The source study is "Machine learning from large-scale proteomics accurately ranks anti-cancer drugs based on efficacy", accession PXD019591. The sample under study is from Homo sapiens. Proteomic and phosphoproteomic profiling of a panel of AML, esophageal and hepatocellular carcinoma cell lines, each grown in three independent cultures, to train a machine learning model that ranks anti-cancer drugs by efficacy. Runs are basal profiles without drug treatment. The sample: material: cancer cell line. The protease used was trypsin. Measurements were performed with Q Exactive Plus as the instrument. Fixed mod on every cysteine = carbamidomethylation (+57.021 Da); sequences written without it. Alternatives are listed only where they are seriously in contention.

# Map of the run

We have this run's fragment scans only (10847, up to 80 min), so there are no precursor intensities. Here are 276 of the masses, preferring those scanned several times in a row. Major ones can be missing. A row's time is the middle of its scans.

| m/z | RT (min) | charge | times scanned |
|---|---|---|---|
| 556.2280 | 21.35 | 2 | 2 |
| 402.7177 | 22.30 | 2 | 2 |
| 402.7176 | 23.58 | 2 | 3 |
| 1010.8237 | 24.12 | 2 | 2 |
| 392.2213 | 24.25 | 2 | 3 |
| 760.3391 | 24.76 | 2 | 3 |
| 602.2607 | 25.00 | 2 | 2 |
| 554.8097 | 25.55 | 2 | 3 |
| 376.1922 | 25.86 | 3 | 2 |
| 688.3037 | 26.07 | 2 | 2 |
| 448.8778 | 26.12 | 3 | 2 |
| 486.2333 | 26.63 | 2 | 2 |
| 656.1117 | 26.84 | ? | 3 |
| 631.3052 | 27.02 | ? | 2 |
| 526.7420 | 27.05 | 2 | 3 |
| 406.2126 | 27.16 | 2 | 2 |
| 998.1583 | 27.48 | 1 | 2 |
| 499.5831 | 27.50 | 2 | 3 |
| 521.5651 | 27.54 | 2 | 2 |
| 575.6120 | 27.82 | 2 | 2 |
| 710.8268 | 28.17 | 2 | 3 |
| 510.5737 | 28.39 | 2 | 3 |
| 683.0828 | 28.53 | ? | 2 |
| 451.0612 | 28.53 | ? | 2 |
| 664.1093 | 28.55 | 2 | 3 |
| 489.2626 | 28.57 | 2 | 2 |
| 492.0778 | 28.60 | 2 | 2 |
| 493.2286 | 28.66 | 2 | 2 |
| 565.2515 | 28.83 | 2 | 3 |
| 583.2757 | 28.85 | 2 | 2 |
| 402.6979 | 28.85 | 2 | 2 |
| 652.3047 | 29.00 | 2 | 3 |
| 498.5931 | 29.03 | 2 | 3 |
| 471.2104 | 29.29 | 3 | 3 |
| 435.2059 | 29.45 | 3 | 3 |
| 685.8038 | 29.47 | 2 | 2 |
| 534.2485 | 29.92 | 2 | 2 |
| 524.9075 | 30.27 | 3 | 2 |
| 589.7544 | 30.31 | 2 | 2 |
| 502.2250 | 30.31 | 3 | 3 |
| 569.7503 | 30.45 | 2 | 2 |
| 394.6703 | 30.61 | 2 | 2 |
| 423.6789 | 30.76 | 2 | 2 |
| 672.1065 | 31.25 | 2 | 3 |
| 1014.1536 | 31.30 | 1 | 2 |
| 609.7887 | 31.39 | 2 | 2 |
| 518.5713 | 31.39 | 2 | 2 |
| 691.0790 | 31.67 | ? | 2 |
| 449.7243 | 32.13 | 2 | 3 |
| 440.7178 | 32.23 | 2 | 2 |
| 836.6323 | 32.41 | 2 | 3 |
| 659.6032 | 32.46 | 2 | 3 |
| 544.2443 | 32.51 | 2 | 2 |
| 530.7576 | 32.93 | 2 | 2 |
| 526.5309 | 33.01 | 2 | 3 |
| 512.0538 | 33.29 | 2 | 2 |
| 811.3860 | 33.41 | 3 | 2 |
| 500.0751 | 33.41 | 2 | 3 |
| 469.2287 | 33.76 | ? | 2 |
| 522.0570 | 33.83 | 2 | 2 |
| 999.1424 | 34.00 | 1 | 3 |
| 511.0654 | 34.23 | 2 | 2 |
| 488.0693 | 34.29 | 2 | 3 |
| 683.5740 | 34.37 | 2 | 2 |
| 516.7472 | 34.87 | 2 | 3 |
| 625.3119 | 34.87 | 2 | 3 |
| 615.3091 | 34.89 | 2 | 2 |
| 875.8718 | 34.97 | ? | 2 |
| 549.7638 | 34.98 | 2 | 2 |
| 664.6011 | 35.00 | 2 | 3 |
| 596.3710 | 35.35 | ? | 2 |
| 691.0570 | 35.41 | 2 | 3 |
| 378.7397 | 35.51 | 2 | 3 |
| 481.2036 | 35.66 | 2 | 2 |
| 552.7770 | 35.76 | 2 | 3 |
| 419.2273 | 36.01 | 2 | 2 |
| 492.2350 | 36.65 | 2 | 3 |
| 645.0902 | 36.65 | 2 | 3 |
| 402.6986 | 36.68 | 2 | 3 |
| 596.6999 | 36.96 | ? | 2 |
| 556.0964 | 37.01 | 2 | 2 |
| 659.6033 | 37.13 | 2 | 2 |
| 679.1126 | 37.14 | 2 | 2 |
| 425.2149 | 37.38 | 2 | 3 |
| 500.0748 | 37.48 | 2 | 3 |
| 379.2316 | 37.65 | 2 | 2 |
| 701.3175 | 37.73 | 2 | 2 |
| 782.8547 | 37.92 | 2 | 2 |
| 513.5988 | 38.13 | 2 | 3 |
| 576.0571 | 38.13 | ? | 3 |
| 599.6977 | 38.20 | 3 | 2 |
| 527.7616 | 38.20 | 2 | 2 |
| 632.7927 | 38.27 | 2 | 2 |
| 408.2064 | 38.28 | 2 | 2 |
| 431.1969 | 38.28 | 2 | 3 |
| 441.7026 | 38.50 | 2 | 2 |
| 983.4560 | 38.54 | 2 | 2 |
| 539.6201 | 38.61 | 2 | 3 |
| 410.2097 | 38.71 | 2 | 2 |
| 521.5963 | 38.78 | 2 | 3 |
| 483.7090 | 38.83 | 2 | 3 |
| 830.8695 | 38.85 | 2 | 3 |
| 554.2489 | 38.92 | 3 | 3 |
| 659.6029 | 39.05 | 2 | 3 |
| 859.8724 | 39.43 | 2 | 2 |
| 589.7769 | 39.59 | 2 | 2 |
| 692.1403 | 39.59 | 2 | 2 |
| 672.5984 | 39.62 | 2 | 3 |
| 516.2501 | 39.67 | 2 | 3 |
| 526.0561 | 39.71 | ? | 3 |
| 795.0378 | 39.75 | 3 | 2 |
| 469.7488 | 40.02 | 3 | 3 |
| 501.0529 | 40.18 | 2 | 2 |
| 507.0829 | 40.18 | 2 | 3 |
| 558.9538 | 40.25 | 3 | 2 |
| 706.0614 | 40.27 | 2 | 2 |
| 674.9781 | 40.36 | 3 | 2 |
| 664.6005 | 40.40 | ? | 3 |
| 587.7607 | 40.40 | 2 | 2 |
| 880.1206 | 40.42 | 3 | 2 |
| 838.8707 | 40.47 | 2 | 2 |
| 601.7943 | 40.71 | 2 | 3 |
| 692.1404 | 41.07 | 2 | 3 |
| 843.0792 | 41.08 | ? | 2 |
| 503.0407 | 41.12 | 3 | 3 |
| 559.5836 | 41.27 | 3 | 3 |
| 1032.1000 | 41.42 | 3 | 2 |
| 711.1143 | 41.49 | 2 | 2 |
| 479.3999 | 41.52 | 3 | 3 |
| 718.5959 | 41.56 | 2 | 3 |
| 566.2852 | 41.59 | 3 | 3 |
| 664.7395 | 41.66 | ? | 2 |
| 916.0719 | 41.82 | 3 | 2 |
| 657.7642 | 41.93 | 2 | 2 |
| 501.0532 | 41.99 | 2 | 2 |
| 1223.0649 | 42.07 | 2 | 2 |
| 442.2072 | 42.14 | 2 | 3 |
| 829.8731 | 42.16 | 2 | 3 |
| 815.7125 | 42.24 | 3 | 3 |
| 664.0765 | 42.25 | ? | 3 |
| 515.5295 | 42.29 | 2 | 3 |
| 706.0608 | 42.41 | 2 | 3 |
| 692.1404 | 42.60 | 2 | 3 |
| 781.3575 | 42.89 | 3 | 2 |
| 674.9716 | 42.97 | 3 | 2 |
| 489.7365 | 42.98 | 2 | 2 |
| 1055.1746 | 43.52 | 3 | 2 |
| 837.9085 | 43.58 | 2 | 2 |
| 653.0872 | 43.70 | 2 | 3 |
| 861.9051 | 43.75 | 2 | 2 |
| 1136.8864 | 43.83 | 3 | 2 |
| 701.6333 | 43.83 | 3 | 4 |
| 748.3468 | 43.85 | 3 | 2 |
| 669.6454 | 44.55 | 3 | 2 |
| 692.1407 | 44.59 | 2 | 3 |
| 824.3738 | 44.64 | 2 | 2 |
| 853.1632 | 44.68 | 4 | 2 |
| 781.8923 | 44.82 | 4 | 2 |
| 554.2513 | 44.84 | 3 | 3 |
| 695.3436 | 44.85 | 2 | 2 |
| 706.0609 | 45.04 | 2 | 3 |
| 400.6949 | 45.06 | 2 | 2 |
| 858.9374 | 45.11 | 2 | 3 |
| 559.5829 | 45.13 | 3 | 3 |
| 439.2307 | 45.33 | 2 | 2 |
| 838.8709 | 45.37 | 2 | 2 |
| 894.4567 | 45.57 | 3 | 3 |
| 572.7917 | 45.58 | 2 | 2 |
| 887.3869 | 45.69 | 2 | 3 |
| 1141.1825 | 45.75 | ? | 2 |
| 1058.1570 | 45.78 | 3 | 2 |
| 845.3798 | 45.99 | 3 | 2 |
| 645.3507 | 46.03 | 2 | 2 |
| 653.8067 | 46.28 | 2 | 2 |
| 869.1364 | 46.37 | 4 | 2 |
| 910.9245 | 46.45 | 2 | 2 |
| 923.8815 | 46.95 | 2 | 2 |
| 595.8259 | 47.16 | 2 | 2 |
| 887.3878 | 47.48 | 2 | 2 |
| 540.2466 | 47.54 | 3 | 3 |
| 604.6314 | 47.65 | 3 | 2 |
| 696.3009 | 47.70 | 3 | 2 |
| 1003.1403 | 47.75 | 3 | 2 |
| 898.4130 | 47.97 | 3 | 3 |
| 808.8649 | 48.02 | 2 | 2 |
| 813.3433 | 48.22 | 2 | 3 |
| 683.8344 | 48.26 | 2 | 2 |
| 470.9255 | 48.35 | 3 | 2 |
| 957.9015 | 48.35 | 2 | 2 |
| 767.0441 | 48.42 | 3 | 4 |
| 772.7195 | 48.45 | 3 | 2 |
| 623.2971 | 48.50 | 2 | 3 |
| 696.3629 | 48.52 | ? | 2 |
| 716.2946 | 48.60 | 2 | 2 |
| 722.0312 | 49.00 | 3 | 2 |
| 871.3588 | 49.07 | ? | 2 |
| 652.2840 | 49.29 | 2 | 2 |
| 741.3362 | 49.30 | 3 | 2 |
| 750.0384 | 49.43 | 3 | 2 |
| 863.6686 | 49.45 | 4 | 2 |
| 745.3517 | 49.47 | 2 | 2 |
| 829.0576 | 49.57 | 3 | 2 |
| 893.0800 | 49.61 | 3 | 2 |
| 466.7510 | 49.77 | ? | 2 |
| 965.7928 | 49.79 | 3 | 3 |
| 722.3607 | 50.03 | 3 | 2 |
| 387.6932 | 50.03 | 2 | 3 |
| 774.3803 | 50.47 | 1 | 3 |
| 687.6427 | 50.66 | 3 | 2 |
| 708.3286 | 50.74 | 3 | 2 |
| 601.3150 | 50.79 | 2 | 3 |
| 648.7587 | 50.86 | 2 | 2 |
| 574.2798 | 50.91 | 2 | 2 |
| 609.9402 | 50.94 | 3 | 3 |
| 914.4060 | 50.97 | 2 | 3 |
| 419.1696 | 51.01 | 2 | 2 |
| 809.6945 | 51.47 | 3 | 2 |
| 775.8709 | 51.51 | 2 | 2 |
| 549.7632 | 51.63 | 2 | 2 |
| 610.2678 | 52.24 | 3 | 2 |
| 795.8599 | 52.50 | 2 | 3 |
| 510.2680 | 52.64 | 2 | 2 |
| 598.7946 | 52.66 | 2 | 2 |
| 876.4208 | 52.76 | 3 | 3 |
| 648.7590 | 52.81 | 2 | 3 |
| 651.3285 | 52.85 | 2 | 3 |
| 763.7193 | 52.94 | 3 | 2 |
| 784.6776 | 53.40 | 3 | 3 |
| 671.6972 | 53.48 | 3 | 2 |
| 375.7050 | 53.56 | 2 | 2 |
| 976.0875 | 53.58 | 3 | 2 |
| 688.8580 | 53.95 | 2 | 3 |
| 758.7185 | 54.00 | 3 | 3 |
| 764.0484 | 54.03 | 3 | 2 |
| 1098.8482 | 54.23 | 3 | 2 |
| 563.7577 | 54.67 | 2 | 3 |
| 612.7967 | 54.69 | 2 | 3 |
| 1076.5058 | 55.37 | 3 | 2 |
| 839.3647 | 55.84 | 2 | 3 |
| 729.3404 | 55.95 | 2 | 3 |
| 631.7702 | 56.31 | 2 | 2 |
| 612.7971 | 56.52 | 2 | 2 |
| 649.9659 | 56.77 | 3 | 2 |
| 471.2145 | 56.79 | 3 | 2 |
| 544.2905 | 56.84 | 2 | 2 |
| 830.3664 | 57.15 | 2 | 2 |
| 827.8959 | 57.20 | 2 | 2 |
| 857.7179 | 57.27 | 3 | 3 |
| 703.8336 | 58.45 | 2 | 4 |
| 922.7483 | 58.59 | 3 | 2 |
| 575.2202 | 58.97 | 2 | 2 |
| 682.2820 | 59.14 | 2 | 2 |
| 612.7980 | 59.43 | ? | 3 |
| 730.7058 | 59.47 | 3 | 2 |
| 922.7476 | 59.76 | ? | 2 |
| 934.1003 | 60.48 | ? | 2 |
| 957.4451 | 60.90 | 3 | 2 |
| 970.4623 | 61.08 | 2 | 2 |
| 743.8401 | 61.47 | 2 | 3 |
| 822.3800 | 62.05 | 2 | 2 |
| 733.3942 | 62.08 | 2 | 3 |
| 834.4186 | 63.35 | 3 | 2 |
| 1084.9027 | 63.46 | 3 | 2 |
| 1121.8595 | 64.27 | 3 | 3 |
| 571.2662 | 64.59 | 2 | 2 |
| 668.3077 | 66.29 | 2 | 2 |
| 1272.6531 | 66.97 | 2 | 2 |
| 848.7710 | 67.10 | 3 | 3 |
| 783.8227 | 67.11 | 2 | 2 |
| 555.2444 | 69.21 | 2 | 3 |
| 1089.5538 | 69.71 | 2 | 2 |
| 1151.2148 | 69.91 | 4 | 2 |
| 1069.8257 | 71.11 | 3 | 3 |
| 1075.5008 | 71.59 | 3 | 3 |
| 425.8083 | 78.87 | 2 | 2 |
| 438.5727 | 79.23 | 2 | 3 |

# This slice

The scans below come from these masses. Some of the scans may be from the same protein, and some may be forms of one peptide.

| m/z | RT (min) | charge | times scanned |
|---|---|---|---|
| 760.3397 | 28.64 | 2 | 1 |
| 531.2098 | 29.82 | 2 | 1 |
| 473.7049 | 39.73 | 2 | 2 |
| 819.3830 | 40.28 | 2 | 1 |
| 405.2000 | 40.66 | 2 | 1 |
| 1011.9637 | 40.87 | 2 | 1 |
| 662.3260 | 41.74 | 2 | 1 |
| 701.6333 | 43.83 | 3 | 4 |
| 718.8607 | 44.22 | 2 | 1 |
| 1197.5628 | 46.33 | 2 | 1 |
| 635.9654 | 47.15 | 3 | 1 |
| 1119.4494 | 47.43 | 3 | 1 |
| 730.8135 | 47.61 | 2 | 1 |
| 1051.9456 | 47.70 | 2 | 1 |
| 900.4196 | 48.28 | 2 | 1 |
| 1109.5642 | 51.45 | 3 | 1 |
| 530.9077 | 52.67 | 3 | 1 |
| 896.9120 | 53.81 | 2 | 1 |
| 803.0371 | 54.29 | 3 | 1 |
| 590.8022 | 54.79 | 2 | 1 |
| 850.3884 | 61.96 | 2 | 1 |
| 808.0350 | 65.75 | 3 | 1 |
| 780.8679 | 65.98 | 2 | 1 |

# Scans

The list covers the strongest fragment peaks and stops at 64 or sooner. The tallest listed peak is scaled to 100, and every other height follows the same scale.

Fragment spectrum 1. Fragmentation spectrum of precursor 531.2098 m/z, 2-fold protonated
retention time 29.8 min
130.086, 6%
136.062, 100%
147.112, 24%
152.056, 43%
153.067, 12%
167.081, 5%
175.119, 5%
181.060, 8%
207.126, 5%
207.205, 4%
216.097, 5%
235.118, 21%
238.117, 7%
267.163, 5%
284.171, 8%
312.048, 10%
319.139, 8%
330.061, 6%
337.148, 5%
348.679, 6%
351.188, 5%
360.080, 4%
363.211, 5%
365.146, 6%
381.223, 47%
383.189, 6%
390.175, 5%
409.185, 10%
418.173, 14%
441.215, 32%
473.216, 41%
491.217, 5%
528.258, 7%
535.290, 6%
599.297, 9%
What each peak is:
130.086: y1-NH3
147.112: y1
181.060: b2-H2O
284.171: y2
348.679: y6(2+)
363.211: y3-H2O
365.146: b4-H3PO4
381.223: y3
383.189: y7-H3PO4(2+)
528.258: y4
599.297: y5
Proposed sequence: [Gln->pyro-Glu]-QSS[Phospho]PAM[Oxidation]PHK, probability 85%; [Gln->pyro-Glu]-QS[Phospho]SPAM[Oxidation]PHK, probability 10%
Positional isomers that this scan does not fully resolve.
Protein: TRAF2 and NCK-interacting protein kinase (TNIK, Q9UKE5)

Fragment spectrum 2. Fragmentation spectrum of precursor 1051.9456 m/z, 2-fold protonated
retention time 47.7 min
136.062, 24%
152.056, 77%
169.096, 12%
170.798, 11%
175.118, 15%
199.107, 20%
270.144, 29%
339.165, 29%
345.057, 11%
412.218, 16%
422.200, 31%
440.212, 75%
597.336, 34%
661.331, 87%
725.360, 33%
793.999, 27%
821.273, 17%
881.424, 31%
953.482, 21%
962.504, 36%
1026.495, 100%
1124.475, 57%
What each peak is:
169.096: int(PA)
175.118: y1
199.107: b2
270.144: b3
339.165: b4-H3PO4
440.212: b5-H3PO4
597.336: y5-CH4SO
661.331: y5
881.424: b10-H3PO4
1026.495: y9-H3PO4
1124.475: y9
Proposed sequence: TPAS[Phospho]TPVSGTPQAS[Phospho]PM[Oxidation]IER, probability 45%; TPAST[Phospho]PVSGTPQAS[Phospho]PM[Oxidation]IER, probability 25%; TPASTPVS[Phospho]GTPQAS[Phospho]PM[Oxidation]IER, probability 15%; other, probability 15%
Positional isomers that this scan does not fully resolve.
Protein: BAR/IMD domain-containing adapter protein 2-like 1 (BAIAP2L1, Q9UHR4)

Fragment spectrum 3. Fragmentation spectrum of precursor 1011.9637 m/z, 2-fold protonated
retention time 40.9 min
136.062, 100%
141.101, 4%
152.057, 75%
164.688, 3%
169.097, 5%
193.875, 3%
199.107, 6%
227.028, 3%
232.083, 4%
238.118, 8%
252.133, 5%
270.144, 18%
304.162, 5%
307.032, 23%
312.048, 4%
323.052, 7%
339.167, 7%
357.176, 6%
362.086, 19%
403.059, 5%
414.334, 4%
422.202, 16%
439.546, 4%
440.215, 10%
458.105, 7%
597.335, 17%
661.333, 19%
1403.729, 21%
What each peak is:
199.107: b2
252.133: b3-H2O
270.144: b3
304.162: y2
339.167: b4-H2O
357.176: b4
440.215: b5-H2O
597.335: y5-CH4SO
661.333: y5
Proposed sequence: TPASTPVSGTPQAS[Phospho]PM[Oxidation]IER, probability 60%; TPASTPVSGT[Phospho]PQASPM[Oxidation]IER, probability 20%; TPASTPVS[Phospho]GTPQASPM[Oxidation]IER, probability 5%; other, probability 15%
Positional isomers that this scan does not fully resolve.
Protein: BAR/IMD domain-containing adapter protein 2-like 1 (BAIAP2L1, Q9UHR4)

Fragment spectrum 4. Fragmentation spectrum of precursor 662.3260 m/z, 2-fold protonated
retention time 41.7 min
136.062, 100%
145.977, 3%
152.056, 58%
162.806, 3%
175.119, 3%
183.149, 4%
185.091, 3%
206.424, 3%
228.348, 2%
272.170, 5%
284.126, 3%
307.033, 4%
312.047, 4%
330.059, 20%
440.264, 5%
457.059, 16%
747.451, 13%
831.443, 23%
What each peak is:
175.119: y1
185.091: b2
272.170: y2
440.264: y4
831.443: y8-H3PO4
Proposed sequence: PSPLPS[Phospho]PQPAPR, probability 90%
Protein: Mitogen-activated protein kinase kinase kinase 11 (MAP3K11, Q16584)

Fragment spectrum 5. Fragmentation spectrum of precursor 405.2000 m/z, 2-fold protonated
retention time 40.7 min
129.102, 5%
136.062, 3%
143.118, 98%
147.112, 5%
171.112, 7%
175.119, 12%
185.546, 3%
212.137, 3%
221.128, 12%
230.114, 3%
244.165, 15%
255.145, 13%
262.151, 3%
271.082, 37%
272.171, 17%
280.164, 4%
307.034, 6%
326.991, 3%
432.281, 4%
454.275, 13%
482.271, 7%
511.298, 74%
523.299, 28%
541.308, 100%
What each peak is: no ion series assigned
Proposed sequence: no peptide assigned

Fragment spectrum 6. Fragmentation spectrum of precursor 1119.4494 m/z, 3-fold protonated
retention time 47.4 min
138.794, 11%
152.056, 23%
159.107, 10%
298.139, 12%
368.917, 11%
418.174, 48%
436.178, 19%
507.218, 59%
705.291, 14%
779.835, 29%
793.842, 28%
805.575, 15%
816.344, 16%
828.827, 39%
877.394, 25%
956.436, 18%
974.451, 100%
What each peak is:
298.139: int(PEA)
436.178: b5-H2O
507.218: b6-H2O
779.835: y16-H3PO4(2+)
816.344: b8
828.827: y16(2+)
877.394: y9
956.436: y10-H2O
974.451: y10
Proposed sequence: [Gln->pyro-Glu]-QPGSTAQYDAGAGSPEAEPTDSDS[Phospho]PPSSSADASR, probability 45%; [Gln->pyro-Glu]-QPGSTAQYDAGAGSPEAEPTDS[Phospho]DSPPSSSADASR, probability 5%; other, probability 50%
Positional isomers that this scan does not fully resolve.
Protein: Cyclin-G-associated kinase (GAK, O14976), if the peptide is right

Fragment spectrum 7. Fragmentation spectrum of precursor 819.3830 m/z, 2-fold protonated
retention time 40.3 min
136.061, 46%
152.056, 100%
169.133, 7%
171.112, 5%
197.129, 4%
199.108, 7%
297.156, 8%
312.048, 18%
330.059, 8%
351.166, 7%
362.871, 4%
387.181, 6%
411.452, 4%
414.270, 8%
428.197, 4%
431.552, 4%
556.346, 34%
What each peak is:
171.112: a2
199.108: b2
387.181: b4
556.346: y5
Proposed sequence: TPSTPVACST[Phospho]PAQLK, probability 25%; TPST[Phospho]PVACSTPAQLK, probability 15%; TPSTPVACS[Phospho]TPAQLK, probability 15%; other, probability 45%
Positional isomers that this scan does not fully resolve.
Protein: ATPase family AAA domain-containing protein 2 (ATAD2, Q6PL18), if the peptide is right

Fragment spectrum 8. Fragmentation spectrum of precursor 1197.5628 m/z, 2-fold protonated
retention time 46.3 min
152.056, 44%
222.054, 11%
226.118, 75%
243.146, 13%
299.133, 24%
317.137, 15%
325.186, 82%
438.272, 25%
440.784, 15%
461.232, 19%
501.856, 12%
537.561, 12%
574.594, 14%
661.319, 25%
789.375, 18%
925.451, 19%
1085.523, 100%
What each peak is:
325.186: int(PQV)
438.272: int(PQVL)
461.232: y4
661.319: y6
789.375: y7
1085.523: y10
Proposed sequence: LGSTAPQVLSTSS[Phospho]PAQQAENEAK, probability 35%; LGSTAPQVLS[Phospho]TSSPAQQAENEAK, probability 5%; LGSTAPQVLSTS[Phospho]SPAQQAENEAK, probability 5%; LGSTAPQVLST[Phospho]SSPAQQAENEAK, probability 5%; other, probability 50%
Positional isomers that this scan does not fully resolve.
Protein: NSFL1 cofactor p47 (NSFL1C, Q9UNZ2), if the peptide is right

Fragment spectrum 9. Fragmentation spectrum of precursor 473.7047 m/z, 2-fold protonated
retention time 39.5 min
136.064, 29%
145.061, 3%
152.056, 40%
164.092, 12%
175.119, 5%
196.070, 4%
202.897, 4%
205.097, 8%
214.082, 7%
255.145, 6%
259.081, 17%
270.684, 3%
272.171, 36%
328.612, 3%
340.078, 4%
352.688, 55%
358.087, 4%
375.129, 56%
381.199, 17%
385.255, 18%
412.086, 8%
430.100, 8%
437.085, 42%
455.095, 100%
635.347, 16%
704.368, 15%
What each peak is:
145.061: b2
175.119: y1
214.082: b3-H3PO4
255.145: y2-NH3
272.171: y2
352.688: y6-H3PO4(2+)
381.199: y7-H3PO4(2+)
385.255: y3
635.347: y5
704.368: y6-H3PO4
Proposed sequence: SGS[Phospho]YSLPR, probability 99%
Protein: Specifically androgen-regulated gene protein (SARG, Q9BW04)

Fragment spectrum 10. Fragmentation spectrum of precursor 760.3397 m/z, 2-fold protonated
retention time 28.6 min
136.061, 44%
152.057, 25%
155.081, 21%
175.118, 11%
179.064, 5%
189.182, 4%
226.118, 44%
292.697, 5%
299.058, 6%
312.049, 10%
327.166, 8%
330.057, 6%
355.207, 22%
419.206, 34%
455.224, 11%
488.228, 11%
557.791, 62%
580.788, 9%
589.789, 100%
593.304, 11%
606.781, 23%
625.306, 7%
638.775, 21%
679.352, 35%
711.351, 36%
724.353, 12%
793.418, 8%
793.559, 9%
What each peak is: no ion series assigned
Proposed sequence: not identified

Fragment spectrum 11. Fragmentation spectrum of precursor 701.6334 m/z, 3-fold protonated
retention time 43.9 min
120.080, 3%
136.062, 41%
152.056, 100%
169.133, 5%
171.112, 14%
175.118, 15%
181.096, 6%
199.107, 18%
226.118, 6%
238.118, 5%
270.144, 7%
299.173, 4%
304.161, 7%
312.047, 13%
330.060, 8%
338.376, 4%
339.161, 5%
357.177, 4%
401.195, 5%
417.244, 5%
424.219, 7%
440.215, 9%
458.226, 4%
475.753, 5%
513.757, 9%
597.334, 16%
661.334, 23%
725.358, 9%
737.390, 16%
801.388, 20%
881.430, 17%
What each peak is:
171.112: a2
175.118: y1
181.096: b2-H2O
199.107: b2
226.118: int(PQ)
270.144: b3
304.161: y2
357.177: b4
401.195: y7-H3PO4(2+)
417.244: y3
440.215: b5-H2O
458.226: b5
513.757: y9-H3PO4(2+)
597.334: y5-CH4SO
661.334: y5
801.388: y7-H3PO4
881.430: b10-H3PO4
Proposed sequence: TPASTPVSGT[Phospho]PQAS[Phospho]PM[Oxidation]IER, probability 45%; TPASTPVS[Phospho]GTPQAS[Phospho]PM[Oxidation]IER, probability 40%; TPAST[Phospho]PVSGTPQAS[Phospho]PM[Oxidation]IER, probability 15%
Positional isomers that this scan does not fully resolve.
Protein: BAR/IMD domain-containing adapter protein 2-like 1 (BAIAP2L1, Q9UHR4)

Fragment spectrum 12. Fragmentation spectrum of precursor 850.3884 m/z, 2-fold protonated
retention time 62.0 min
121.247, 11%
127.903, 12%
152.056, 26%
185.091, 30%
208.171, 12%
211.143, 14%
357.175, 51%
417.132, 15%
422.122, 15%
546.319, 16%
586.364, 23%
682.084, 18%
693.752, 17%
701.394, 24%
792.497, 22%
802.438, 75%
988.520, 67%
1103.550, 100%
What each peak is:
185.091: b2-H3PO4
357.175: int(DQL)
586.364: y5
701.394: y6
802.438: y7
988.520: y8
1103.550: y9
Proposed sequence: TT[Phospho]AGSVDWTDQLGLR, probability 40%; T[Phospho]TAGSVDWTDQLGLR, probability 35%; TTAGS[Phospho]VDWTDQLGLR, probability 20%
Positional isomers that this scan does not fully resolve.
Protein: 182 kDa tankyrase-1-binding protein (TNKS1BP1, Q9C0C2)

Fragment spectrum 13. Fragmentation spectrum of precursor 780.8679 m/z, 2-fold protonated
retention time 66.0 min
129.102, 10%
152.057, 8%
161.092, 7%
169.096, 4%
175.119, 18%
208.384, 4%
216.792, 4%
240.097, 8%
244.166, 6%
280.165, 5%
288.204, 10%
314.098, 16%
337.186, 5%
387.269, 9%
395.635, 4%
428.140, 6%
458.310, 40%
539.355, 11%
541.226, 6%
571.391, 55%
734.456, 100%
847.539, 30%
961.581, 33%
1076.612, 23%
What each peak is:
175.119: y1
288.204: y2
387.269: y3
458.310: y4
571.391: y5
734.456: y6
847.539: y7
961.581: y8
1076.612: y9
Proposed sequence: TS[Phospho]SEDNLYLAVLR, probability 50%; TSS[Phospho]EDNLYLAVLR, probability 25%; T[Phospho]SSEDNLYLAVLR, probability 20%
Positional isomers that this scan does not fully resolve.
Protein: Isoform 4 of Plectin (PLEC, Q15149-4)

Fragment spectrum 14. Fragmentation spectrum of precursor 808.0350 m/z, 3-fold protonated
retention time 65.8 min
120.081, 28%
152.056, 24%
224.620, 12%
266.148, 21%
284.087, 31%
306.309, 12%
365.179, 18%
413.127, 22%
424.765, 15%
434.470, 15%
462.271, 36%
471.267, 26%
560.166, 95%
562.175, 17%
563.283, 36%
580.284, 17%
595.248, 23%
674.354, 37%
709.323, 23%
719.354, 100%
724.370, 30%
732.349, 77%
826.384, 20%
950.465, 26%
What each peak is: no ion series assigned
Proposed sequence: no reliable match

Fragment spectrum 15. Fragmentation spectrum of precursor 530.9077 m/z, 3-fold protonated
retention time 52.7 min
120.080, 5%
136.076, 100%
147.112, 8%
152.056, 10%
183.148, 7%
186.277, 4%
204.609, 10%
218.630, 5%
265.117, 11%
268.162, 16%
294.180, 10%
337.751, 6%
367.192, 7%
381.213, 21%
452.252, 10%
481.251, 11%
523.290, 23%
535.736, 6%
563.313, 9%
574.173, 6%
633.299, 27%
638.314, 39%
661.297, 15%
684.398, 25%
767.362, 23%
What each peak is:
120.080: imm. F
136.076: imm. Y
147.112: y1
183.148: a2
294.180: y2
367.192: b4-H3PO4
381.213: y3
452.252: y4
523.290: y5
563.313: b6-H3PO4
633.299: a6
638.314: y6
661.297: b6
767.362: y7
Proposed sequence: LPSS[Phospho]PVYEDAASFK, probability 75%; LPS[Phospho]SPVYEDAASFK, probability 25%
Positional isomers that this scan does not fully resolve.
Protein: Src substrate cortactin (CTTN, Q14247)

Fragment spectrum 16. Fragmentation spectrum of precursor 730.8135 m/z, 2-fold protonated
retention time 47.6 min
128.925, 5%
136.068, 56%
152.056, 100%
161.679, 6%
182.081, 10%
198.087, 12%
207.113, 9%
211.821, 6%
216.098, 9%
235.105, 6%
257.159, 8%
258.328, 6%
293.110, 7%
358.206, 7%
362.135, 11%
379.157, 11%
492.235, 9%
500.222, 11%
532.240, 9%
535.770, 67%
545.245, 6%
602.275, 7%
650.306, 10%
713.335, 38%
What each peak is:
182.081: y1
207.113: a2
235.105: b2
293.110: y2-NH3
379.157: y3-H3PO4
500.222: b4
650.306: y6-H3PO4
713.335: b7
Proposed sequence: AYQHGGVTGLS[Phospho]QY, probability 75%; AYQHGGVT[Phospho]GLSQY, probability 10%; other, probability 15%
Positional isomers that this scan does not fully resolve.
Protein: Regulator of nonsense transcripts 1 (UPF1, Q92900)

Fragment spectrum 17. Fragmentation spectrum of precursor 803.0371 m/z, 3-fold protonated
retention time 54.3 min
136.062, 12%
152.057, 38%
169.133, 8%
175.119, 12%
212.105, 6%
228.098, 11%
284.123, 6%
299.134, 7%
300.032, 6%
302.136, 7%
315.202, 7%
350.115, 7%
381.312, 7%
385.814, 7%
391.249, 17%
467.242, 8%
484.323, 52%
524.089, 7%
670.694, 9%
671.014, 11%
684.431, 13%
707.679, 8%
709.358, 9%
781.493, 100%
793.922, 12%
What each peak is:
175.119: y1
228.098: b3-H2O
284.123: int(TAE-H2O)
299.134: b4-H2O
302.136: int(TAE)
391.249: y7(2+)
484.323: y4
684.431: y6
781.493: y7
Proposed sequence: SGTAETEPVEQDS[Phospho]SQPSLPLVR, probability 25%; SGTAETEPVEQDSS[Phospho]QPSLPLVR, probability 15%; S[Phospho]GTAETEPVEQDSSQPSLPLVR, probability 5%; SGTAET[Phospho]EPVEQDSSQPSLPLVR, probability 5%; other, probability 50%
Positional isomers that this scan does not fully resolve.
Protein: TP53-binding protein 1 (TP53BP1, Q12888), if the peptide is right

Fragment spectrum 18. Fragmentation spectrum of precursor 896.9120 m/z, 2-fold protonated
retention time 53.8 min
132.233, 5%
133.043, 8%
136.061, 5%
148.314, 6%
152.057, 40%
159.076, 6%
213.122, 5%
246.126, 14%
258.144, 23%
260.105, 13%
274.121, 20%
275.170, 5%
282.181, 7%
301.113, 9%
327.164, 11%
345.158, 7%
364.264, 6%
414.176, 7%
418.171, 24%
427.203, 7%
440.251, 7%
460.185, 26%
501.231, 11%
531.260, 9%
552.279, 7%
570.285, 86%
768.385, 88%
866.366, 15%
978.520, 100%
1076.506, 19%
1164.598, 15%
What each peak is:
133.043: imm. C(cam)
159.076: b2
246.126: int(CI-CO)
258.144: b3
260.105: int(VC)
274.121: int(CI)
345.158: int(CIA)
418.171: b4
460.185: int(CIAD)
531.260: b5
570.285: y5-H3PO4
768.385: y7-H3PO4
866.366: y7
978.520: y9-H3PO4
1076.506: y9
1164.598: y11-H3PO4
Proposed sequence: SAVCIADPLPTPS[Phospho]QEK, probability 85%; SAVCIADPLPT[Phospho]PSQEK, probability 5%
Positional isomers that this scan does not fully resolve.
Protein: Ribonucleases P/MRP protein subunit POP1 (POP1, Q99575)

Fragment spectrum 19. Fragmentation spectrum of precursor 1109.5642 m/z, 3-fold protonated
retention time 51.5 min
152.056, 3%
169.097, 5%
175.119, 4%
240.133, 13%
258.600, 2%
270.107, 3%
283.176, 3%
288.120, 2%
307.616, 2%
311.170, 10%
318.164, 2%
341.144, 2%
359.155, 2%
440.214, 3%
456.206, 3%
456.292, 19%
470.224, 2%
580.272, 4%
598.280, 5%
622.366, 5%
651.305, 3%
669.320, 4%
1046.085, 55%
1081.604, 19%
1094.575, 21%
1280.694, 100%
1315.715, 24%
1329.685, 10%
What each peak is:
169.097: int(AP)
175.119: y1
240.133: int(AAP)
270.107: b3-H2O
288.120: b3
311.170: int(AAPA)
341.144: b4-H2O
359.155: b4
456.206: b5
456.292: y4
470.224: int(PTAEA)
580.272: b7-H2O
598.280: b7
622.366: y6-H3PO4
651.305: b8-H2O
669.320: b8
1046.085: y20-H3PO4(2+)
1081.604: y21-H3PO4(2+)
1280.694: y25-H3PO4(2+)
1329.685: y25(2+)
Proposed sequence: ESAAPAAAPTAEAPPPSVVTRPEPQALPS[Phospho]PAIR, probability 90%
Protein: Probable ATP-dependent RNA helicase DDX17 (DDX17, Q92841)

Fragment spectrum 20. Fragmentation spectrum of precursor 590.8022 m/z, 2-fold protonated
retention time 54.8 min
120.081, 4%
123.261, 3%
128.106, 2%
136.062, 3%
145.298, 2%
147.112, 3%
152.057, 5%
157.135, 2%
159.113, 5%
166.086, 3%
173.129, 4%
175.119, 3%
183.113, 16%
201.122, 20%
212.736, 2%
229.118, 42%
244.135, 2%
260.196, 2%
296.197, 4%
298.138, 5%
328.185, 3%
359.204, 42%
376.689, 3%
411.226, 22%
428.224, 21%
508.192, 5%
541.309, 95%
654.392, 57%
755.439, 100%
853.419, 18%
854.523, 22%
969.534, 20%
What each peak is:
175.119: y1
201.122: a2
229.118: b2
328.185: b3
359.204: y3
376.689: y6(2+)
411.226: b4-H2O
428.224: y4-H3PO4
508.192: y4-H2O
541.309: y5-H3PO4
654.392: y6-H3PO4
755.439: y7-H3PO4
853.419: y7
969.534: y9-H3PO4
Proposed sequence: LDVTILS[Phospho]PSR, probability 99%
Protein: Filamin-B (FLNB, O75369)

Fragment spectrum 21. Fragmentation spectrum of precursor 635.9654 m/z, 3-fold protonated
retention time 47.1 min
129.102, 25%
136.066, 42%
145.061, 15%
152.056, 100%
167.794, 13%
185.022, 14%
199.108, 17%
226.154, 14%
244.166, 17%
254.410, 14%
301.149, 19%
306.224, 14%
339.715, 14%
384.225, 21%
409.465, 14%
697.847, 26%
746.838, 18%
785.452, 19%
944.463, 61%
What each peak is:
129.102: y1-H2O
145.061: b2
226.154: y2-H2O
244.166: y2
301.149: b4
384.225: y4-H3PO4
697.847: y13-H3PO4(2+)
746.838: y13(2+)
944.463: y9-H3PO4
Proposed sequence: SGVGLSSYLSTEKDAS[Phospho]PK, probability 85%; other, probability 15%
Protein: Specifically androgen-regulated gene protein (SARG, Q9BW04)

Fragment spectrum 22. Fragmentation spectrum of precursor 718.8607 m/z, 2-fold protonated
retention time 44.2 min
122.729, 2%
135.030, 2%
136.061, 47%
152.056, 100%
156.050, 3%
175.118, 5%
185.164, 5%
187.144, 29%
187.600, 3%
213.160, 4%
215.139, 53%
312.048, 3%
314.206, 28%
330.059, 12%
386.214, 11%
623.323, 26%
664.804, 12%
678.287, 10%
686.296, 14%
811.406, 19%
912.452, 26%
What each peak is:
175.118: y1
185.164: int(LV-CO)
187.144: a2
213.160: int(LV)
215.139: b2
314.206: b3
386.214: y3
623.323: y6-H3PO4
811.406: y8-H3PO4
912.452: y9-H3PO4
Proposed sequence: TLVITSTPAS[Phospho]PNR, probability 90%; TLVITST[Phospho]PASPNR, probability 5%
Positional isomers that this scan does not fully resolve.
Protein: Guanine nucleotide exchange factor for Rab-3A (RAB3IL1, Q8TBN0)

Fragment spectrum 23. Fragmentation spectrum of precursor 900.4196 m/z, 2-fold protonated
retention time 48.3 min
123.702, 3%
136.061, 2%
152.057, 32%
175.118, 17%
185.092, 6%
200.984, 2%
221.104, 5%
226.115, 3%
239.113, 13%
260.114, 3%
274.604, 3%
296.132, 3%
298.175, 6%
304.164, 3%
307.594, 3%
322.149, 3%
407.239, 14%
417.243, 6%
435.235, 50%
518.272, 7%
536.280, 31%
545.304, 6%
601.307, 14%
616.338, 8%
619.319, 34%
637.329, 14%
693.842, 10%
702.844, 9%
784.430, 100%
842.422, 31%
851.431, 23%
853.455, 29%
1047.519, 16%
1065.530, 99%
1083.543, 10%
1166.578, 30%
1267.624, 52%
What each peak is:
175.118: y1
185.092: b2
221.104: int(HT-H2O)
239.113: int(HT)
298.175: b3
304.164: y2
407.239: a4
417.243: y3
435.235: b4
518.272: b5-H2O
536.280: b5
545.304: y4
616.338: y5
619.319: b6-H2O
637.329: b6
702.844: y13-H3PO4(2+)
784.430: y7
851.431: prec-H3PO4(2+)
853.455: y8-H3PO4
1065.530: y10-H3PO4
1166.578: y11-H3PO4
1267.624: y12-H3PO4
Proposed sequence: [Acetyl]-AALHTTPDS[Phospho]PAAQLER, probability 99%
Protein: Zinc finger protein 316 (ZNF316, A6NFI3)

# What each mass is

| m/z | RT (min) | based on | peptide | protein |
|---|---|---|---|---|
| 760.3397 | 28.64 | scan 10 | unknown | - |
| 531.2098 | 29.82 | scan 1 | [Gln->pyro-Glu]-QSS[Phospho]PAM[Oxidation]PHK (site uncertain) | TNIK |
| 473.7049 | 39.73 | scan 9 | SGS[Phospho]YSLPR | SARG |
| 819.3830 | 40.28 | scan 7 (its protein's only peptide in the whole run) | TPSTPVACST[Phospho]PAQLK (only a guess) | ATAD2, if the peptide is right (rests on one peptide) |
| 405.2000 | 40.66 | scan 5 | unknown | - |
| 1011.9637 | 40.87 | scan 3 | TPASTPVSGTPQAS[Phospho]PM[Oxidation]IER (site uncertain) | BAIAP2L1 |
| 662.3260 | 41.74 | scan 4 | PSPLPS[Phospho]PQPAPR | MAP3K11 |
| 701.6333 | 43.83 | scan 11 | TPASTPVSGT[Phospho]PQAS[Phospho]PM[Oxidation]IER (site uncertain) | BAIAP2L1 |
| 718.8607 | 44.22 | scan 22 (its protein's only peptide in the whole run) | TLVITSTPAS[Phospho]PNR (site uncertain) | RAB3IL1 (rests on one peptide) |
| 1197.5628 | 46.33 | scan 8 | LGSTAPQVLSTSS[Phospho]PAQQAENEAK (only a guess) | NSFL1C, if the peptide is right |
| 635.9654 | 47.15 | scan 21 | SGVGLSSYLSTEKDAS[Phospho]PK | SARG |
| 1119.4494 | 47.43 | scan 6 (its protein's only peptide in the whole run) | [Gln->pyro-Glu]-QPGSTAQYDAGAGSPEAEPTDSDS[Phospho]PPSSSADASR (only a guess) | GAK, if the peptide is right (rests on one peptide) |
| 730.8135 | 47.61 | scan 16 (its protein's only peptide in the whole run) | AYQHGGVTGLS[Phospho]QY (site uncertain) | UPF1 (rests on one peptide) |
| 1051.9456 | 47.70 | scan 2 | TPAS[Phospho]TPVSGTPQAS[Phospho]PM[Oxidation]IER (site uncertain) | BAIAP2L1 |
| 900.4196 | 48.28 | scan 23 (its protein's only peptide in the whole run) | [Acetyl]-AALHTTPDS[Phospho]PAAQLER | ZNF316 (rests on one peptide) |
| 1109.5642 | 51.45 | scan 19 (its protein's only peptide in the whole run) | ESAAPAAAPTAEAPPPSVVTRPEPQALPS[Phospho]PAIR | DDX17 (rests on one peptide) |
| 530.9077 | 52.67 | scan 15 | LPSS[Phospho]PVYEDAASFK (site uncertain) | CTTN |
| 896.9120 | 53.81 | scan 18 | SAVCIADPLPTPS[Phospho]QEK (site uncertain) | POP1 |
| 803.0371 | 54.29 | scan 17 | SGTAETEPVEQDS[Phospho]SQPSLPLVR (only a guess) | TP53BP1, if the peptide is right |
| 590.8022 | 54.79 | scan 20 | LDVTILS[Phospho]PSR | FLNB |
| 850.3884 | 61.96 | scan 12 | TT[Phospho]AGSVDWTDQLGLR (site uncertain) | TNKS1BP1 |
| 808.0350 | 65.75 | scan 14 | unknown | - |
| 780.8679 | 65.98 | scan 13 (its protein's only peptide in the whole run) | TS[Phospho]SEDNLYLAVLR (site uncertain) | PLEC (rests on one peptide) |

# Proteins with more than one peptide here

- Scans 9 and 21: 2 peptides of Specifically androgen-regulated gene protein (SARG, Q9BW04). These scans cover residues 129-136 and 487-504 of its 601 residues.